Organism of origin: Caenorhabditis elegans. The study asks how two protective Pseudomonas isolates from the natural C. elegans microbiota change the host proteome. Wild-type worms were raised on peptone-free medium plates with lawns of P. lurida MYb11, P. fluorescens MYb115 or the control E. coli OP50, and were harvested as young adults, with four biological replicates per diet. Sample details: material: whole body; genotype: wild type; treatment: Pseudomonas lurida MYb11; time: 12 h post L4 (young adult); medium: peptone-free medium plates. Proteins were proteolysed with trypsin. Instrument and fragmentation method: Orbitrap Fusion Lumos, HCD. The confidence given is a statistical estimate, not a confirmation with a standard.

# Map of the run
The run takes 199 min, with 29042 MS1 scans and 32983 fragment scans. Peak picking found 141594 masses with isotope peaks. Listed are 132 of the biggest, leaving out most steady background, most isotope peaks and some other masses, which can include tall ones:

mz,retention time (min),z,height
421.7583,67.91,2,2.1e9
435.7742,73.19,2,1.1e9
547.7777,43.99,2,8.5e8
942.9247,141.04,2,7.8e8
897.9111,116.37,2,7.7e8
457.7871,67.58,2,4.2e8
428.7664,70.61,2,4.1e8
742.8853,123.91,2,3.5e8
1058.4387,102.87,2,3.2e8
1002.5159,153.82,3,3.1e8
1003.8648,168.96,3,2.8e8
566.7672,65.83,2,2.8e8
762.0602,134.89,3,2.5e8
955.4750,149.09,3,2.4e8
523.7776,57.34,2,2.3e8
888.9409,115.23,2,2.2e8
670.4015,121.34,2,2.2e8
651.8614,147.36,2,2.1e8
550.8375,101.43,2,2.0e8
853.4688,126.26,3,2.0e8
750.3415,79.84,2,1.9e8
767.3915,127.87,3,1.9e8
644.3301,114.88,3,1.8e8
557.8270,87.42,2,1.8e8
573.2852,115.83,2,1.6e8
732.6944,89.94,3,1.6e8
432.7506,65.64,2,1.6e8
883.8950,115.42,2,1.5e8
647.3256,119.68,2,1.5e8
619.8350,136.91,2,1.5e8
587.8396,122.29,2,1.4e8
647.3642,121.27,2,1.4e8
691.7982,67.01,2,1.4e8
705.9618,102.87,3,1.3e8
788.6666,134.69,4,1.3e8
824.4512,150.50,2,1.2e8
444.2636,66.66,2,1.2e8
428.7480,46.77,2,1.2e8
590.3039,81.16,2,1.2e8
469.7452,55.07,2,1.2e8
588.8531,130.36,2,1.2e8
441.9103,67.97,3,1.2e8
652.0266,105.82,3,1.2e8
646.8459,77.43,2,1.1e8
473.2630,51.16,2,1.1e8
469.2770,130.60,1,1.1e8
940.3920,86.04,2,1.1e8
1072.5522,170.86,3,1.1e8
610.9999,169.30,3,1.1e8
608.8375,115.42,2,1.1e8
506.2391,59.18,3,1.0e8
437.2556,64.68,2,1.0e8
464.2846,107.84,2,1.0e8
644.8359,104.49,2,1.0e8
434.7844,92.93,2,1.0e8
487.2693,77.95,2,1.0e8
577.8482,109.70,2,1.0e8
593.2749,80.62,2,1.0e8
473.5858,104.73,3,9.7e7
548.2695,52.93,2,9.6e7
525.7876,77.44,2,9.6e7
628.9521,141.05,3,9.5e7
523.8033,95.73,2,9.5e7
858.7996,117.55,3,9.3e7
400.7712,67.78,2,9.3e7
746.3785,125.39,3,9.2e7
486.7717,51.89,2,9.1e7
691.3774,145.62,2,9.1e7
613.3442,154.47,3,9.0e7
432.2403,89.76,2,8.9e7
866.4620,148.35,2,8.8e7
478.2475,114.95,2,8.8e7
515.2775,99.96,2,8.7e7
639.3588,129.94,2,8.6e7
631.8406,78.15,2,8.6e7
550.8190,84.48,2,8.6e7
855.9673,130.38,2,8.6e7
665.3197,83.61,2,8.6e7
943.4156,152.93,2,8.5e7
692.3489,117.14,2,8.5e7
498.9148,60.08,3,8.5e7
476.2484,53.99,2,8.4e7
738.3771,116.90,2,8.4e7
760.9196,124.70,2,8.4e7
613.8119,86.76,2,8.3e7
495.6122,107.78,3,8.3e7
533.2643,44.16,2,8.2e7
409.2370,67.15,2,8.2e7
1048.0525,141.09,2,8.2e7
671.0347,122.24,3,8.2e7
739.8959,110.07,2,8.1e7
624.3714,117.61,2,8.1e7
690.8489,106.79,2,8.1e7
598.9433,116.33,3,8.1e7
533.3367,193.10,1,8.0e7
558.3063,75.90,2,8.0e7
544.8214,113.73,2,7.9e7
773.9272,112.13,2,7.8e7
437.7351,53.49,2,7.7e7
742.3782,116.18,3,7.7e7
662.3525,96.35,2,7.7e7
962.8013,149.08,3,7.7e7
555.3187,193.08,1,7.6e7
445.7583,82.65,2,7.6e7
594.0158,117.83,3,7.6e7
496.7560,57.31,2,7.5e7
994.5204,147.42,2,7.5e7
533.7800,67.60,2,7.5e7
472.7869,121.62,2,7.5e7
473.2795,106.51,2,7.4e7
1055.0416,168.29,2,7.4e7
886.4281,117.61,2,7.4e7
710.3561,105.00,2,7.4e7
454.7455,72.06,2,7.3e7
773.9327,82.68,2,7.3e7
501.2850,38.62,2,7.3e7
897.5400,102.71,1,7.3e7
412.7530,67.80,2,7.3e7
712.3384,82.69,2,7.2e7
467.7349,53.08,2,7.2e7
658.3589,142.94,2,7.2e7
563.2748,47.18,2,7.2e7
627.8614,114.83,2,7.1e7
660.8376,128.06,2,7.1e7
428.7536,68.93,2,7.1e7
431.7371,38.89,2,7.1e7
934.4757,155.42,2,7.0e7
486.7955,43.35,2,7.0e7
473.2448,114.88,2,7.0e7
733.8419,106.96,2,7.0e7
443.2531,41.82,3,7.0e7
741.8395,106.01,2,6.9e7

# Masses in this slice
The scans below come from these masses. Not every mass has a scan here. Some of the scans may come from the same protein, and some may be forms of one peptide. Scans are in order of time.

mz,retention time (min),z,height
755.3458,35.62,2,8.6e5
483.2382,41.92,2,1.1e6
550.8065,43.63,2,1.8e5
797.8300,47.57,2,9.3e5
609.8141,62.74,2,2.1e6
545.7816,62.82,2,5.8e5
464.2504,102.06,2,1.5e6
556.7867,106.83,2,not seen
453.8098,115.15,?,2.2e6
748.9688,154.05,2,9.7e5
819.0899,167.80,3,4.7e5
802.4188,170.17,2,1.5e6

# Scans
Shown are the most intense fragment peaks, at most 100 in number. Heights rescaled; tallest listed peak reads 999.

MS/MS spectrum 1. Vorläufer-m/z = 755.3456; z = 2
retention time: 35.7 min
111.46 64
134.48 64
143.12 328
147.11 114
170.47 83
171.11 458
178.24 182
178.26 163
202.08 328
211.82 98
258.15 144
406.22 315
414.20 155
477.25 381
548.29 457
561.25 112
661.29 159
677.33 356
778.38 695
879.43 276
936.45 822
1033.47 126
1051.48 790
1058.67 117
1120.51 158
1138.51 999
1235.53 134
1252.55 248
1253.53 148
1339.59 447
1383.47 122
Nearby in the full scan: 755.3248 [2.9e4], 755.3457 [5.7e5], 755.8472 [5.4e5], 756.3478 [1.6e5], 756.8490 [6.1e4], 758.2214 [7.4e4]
Matched peaks: y1 at 147.11, y3 at 406.22, y4 at 477.25, y5 at 548.29, y6 at 677.33, y7 at 778.38, y8 at 879.43, y9 at 936.45, y10 at 1051.48, y11 at 1138.51, y12 at 1252.55, y13 at 1339.59, b2 at 171.11, b3 at 258.15, y10-18 at 1033.47, y11-18 at 1120.51, y11-17^2 at 561.25, y12-17 at 1235.53, y13-18^2 at 661.29, a2 at 143.12, int. SN at 202.08
Peptide: VASNSDGTTEAAC[+57.0215]VK
Confidence in the match: very high, 99%
Runners-up: none in contention

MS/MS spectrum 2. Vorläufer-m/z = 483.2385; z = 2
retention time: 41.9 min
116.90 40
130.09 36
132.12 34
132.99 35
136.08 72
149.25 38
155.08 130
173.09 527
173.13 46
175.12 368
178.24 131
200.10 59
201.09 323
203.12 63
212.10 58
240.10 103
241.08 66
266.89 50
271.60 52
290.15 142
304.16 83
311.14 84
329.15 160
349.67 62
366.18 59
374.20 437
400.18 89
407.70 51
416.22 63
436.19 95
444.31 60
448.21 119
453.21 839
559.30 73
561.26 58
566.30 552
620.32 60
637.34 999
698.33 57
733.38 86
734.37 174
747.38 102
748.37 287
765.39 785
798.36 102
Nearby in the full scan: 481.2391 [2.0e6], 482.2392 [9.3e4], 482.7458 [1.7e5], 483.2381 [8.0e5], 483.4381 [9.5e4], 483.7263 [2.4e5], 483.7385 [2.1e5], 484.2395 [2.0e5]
Matched peaks: y1 at 175.12, y2 at 290.15, y3 at 453.21, y4 at 566.30, y5 at 637.34, y6 at 765.39, b2 at 201.09, b3 at 329.15, b4 at 400.18, y3-17 at 436.19, y6-18 at 747.38, y6-17 at 748.37, y6-18^2 at 374.20, b3-18 at 311.14, a2 at 173.09, int. QA at 200.10, Imm-Y at 136.08
Peptide: AEQAIYDR
Confidence in the match: very high, 99%
Runners-up: none in contention

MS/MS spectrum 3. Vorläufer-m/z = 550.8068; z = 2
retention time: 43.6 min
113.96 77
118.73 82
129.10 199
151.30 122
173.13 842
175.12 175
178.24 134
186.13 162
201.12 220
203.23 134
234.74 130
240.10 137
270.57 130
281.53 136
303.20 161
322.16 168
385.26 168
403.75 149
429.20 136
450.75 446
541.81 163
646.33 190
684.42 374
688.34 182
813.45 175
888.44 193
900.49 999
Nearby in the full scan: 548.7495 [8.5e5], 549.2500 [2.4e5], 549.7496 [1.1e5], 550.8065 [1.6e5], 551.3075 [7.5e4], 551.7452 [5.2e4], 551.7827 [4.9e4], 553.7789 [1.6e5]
Matched peaks: y1 at 175.12, y3 at 385.26, y6 at 684.42, y8 at 900.49, y8^2 at 450.75, b2 at 201.12, a2 at 173.13, int. GK at 186.13
Peptide: SISEGKNPLR
Confidence in the match: very high, 99%
Runners-up: none in contention

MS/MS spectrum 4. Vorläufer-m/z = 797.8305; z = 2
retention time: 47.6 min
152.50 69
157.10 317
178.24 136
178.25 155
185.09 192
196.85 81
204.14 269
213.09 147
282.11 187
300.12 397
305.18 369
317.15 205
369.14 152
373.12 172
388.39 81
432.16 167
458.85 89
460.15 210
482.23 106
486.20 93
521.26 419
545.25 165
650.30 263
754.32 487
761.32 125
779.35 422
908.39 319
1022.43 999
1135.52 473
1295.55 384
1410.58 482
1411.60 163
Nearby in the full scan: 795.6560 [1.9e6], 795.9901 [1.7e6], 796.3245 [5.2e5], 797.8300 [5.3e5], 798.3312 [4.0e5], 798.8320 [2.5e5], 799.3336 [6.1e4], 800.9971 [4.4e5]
Matched peaks: y2 at 204.14, y3 at 305.18, y5 at 521.26, y6 at 650.30, y7 at 779.35, y8 at 908.39, y9 at 1022.43, y10 at 1135.52, y11 at 1295.55, y12 at 1410.58, y13^2 at 754.32, b2 at 185.09, b3 at 300.12, b4 at 460.15, b3-18 at 282.11, a2 at 157.10, a4 at 432.16, int. PD at 213.09, int. PDC[+57.0215] at 373.12, int. PDC[+57.0215]L at 486.20
Peptide: SPDC[+57.0215]LNEEESETGK
Confidence in the match: very high, 99%
Runners-up: none in contention

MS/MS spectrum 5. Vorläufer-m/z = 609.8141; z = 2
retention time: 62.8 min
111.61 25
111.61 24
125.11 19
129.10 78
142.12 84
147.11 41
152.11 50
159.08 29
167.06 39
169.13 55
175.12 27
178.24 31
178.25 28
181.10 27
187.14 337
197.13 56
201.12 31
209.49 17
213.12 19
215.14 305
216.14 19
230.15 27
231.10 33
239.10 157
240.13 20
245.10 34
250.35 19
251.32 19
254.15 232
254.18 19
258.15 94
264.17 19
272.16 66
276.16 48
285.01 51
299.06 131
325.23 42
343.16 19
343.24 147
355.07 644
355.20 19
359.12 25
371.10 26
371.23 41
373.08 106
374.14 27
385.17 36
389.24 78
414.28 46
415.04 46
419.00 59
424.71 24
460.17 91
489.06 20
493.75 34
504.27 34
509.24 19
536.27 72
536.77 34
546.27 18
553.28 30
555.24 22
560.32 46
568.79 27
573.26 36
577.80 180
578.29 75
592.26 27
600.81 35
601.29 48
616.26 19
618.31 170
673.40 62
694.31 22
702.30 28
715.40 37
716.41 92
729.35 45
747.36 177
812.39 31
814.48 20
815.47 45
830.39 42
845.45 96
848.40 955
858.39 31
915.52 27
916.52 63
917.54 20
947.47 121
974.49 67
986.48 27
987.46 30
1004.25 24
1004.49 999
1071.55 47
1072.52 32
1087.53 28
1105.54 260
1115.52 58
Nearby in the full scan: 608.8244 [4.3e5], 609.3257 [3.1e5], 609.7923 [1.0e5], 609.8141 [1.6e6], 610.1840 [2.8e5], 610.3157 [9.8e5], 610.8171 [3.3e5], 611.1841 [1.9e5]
Matched peaks: y1 at 147.11, y2 at 276.16, y3 at 389.24, y4 at 504.27, y5 at 618.31, y6 at 747.36, y7 at 848.40, y7^2 at 424.71, y8 at 947.47, y9 at 1004.49, y10 at 1105.54, y10^2 at 553.28, b2 at 215.14, b3 at 272.16, b4 at 371.23, b8 at 830.39, b10 at 1072.52, y1-18 at 129.10, y2-18 at 258.15, y6-18 at 729.35, y9-18 at 986.48, y9-17 at 987.46, y9-18^2 at 493.75, y10-18 at 1087.53, b2-18 at 197.13, b3-18 at 254.15, b8-18 at 812.39, a2 at 187.14, a4 at 343.24, p-18^2 at 600.81, int. TG at 159.08, int. VT at 201.12, int. TE at 231.10, int. NDI at 343.16, int. END at 359.12, int. TEND at 460.17
Peptide: LTGVTENDIEK
Confidence in the match: very high, 99%
Runners-up: none in contention

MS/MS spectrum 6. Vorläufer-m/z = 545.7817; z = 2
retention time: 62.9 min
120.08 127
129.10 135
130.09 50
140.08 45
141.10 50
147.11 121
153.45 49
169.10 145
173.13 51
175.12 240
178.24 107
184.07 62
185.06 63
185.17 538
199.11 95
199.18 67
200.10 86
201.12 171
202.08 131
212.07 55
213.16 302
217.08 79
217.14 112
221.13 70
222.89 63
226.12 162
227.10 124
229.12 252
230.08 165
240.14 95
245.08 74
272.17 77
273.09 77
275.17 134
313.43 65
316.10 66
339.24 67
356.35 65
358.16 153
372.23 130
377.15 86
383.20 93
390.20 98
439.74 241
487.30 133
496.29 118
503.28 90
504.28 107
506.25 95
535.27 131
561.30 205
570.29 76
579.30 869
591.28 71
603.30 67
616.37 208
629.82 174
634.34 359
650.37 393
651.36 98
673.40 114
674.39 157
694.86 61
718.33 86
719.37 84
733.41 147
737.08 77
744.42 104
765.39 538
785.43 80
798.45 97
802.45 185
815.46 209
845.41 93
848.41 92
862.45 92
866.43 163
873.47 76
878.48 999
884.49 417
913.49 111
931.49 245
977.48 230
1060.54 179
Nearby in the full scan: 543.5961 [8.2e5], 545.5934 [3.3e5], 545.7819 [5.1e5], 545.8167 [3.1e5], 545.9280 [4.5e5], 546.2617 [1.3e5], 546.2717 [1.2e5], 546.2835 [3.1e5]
Matched peaks: y1 at 175.12, y4 at 535.27, y5 at 634.34, y6 at 733.41, y7 at 862.45, y8 at 977.48, b2 at 229.12, b3 at 358.16, y7-64 at 798.45, a2 at 201.12
Peptide: IDEVVNM[+15.9949]VR
Confidence in the match: high, 90%
Runners-up: none in contention
Probably co-isolated: NDFTPEEEEQIRK, charge 3, m/z 545.59; its peaks: y1 at 147.11, b2 at 230.08, b3 at 377.15, y5 at 673.40, y6 at 802.45, y7 at 931.49, y8 at 1060.54

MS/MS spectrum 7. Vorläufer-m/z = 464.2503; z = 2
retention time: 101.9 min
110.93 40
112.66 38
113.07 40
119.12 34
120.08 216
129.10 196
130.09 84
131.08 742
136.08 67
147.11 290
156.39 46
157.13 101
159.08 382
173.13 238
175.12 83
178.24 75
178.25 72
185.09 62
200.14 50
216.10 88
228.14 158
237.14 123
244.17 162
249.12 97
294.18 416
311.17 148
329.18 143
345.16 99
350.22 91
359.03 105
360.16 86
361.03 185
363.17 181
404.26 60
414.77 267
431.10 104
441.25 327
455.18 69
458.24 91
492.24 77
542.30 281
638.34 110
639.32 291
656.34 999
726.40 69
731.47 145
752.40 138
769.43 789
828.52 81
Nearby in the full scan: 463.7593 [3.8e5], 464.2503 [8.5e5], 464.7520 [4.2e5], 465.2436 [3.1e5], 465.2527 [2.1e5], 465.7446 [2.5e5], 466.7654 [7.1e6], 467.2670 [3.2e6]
Matched peaks: y1 at 147.11, y2 at 294.18, y3 at 441.25, y4 at 542.30, y5 at 656.34, y6 at 769.43, b2 at 159.08, y1-18 at 129.10, y1-17 at 130.09, y5-18 at 638.34, y5-17 at 639.32, y6-17 at 752.40, a2 at 131.08, a3 at 244.17, int. IN-28 at 200.14, int. NT at 216.10, int. IN at 228.14, int. TF at 249.12, int. INT-18 at 311.17, int. INT at 329.18, int. NTF-18 at 345.16, int. NTF at 363.17, Imm-F at 120.08
Peptide: SAINTFFK
Confidence in the match: very high, 99%
Runners-up: none in contention

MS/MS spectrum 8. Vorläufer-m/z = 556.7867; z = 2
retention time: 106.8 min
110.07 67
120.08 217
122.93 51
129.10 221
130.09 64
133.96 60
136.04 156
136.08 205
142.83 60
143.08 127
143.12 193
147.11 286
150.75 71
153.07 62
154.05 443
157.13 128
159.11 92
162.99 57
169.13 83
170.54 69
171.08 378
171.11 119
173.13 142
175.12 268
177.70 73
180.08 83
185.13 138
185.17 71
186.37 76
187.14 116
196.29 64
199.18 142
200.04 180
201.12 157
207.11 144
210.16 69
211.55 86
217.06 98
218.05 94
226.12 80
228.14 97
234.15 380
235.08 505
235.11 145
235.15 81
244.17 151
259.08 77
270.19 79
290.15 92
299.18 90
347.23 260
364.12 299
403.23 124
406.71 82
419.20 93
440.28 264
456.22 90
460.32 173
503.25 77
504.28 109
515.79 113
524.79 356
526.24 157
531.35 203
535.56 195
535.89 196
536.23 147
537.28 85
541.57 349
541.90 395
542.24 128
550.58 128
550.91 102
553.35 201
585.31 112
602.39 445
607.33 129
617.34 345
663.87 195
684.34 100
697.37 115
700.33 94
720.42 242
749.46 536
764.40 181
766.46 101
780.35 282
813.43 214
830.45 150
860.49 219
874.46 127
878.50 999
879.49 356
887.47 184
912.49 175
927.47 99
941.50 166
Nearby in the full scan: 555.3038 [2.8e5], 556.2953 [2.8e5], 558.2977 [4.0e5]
Matched peaks: y1 at 147.11, y2 at 234.15, y3 at 347.23, y4 at 460.32, y5 at 531.35, y6 at 602.39, y7 at 749.46, y8 at 878.50, b2 at 235.08, b3 at 364.12, y1-18 at 129.10, y1-17 at 130.09, y8-18 at 860.49, b2-64 at 171.08, b2-18 at 217.06, p-64^2 at 524.79, int. FAA at 290.15, int. FAAL at 403.23, Imm-F at 120.08
Peptide: SM[+15.9949]EFAALLSK
Confidence in the match: very high, 99%
Runners-up: none in contention

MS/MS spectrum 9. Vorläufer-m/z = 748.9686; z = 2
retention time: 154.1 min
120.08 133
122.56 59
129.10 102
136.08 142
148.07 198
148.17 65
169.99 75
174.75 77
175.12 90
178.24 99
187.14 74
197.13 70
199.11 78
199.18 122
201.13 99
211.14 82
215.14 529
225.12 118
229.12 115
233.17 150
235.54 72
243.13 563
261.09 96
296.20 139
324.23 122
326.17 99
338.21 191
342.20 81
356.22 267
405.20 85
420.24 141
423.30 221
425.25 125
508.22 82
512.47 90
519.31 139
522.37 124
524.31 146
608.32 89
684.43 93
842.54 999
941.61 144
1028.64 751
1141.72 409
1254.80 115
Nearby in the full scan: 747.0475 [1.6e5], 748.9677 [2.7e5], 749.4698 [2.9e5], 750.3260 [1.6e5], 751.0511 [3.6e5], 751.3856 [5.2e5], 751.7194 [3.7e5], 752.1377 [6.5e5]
Matched peaks: y4 at 420.24, y5 at 519.31, y8 at 842.54, y9 at 941.61, y10 at 1028.64, y11 at 1141.72, y12 at 1254.80, b2 at 243.13, b3 at 356.22, y1-18 at 129.10, b2-18 at 225.12, b3-18 at 338.21, a2 at 215.14, int. VP at 197.13, int. LS at 201.13, int. PL at 211.14, int. PLI at 324.23, int. VPLI at 423.30, int. PLIVV at 522.37
Peptide: EILLSVPLIVVSSK
Confidence in the match: very high, 99%
Runners-up: none in contention

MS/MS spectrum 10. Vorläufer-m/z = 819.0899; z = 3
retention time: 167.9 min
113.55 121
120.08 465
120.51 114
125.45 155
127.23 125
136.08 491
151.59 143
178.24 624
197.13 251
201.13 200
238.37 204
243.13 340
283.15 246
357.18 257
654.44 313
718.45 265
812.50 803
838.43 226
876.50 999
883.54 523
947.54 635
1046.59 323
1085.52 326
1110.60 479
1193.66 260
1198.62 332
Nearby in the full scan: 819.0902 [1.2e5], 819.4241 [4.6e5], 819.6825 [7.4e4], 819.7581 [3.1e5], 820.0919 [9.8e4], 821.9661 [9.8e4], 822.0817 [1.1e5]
Matched peaks: y8 at 876.50, y9 at 947.54, y10 at 1110.60, b2 at 243.13, b3 at 357.18, b10 at 1085.52, b11 at 1198.62, y6-64 at 654.44, y8-64 at 812.50, y9-64 at 883.54, b8-17 at 838.43, Imm-F at 120.08, Imm-Y at 136.08
Peptide: LENINTAVDDIFYAGTGM[+15.9949]LLLR
Confidence in the match: high, 90%
Runners-up: none in contention

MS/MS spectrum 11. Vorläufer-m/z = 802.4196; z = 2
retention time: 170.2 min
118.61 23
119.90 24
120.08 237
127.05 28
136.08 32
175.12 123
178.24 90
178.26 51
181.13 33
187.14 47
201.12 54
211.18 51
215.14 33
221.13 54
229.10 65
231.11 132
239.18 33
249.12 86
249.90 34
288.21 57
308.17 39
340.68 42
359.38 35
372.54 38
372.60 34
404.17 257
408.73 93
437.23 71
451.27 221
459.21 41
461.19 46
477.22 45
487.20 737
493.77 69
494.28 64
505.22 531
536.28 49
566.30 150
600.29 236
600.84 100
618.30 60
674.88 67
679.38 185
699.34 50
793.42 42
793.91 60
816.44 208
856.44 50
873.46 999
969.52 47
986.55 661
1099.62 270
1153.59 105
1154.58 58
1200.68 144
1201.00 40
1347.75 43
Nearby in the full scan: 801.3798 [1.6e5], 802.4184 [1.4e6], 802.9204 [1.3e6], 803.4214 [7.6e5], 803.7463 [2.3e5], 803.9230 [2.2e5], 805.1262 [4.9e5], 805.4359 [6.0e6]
Matched peaks: y1 at 175.12, y2 at 288.21, y3 at 451.27, y4 at 566.30, y5 at 679.38, y6 at 816.44, y6^2 at 408.73, y7 at 873.46, y7^2 at 437.23, y8 at 986.55, y9 at 1099.62, y10 at 1200.68, y10^2 at 600.84, y11 at 1347.75, b3 at 404.17, b4 at 505.22, b5 at 618.30, b10 at 1153.59, y7-17 at 856.44, y8-17 at 969.52, b4-18 at 487.20, b5-18 at 600.29, a2 at 229.10, a4 at 477.22, p-18^2 at 793.42, p-17^2 at 793.91, int. TL-28 at 187.14, int. TL at 215.14, int. FT-28 at 221.13, int. FT-18 at 231.11, int. FT at 249.12, int. LGH at 308.17, Imm-F at 120.08, Imm-Y at 136.08
Peptide: C[+39.9949]IFTLLGHLDYIR
Confidence in the match: moderate, 75%
Runners-up: none in contention

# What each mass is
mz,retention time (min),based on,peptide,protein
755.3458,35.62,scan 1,VASNSDGTTEAAC[+57.0215]VK,copa-1
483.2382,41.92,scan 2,AEQAIYDR,aos-1
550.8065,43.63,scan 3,SISEGKNPLR,aos-1
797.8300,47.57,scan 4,SPDC[+57.0215]LNEEESETGK,aos-1
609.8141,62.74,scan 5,LTGVTENDIEK,aos-1
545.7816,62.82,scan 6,IDEVVNM[+15.9949]VR,copa-1
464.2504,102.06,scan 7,SAINTFFK,copa-1
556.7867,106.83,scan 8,SM[+15.9949]EFAALLSK,copa-1
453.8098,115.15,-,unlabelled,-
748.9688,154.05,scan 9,EILLSVPLIVVSSK,copa-1
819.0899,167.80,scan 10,LENINTAVDDIFYAGTGM[+15.9949]LLLR,copa-1
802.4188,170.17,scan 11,C[+39.9949]IFTLLGHLDYIR (uncertain),"copa-1, if the peptide is right"

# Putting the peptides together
- Scans 1, 6, 7, 8, 9 and 10: 6 peptides of Coatomer subunit alpha (copa-1, Q9N4H7). These scans cover residues 400-414, 450-471, 503-512, 612-620, 1040-1053 and 1116-1123 of its 1232 residues. Scan 11 may belong here too.
- Scans 2, 3, 4 and 5: 4 peptides of SUMO-activating enzyme subunit aos-1 (aos-1, Q17820). These scans cover residues 6-13, 178-191, 252-262 and 314-323 of its 343 residues.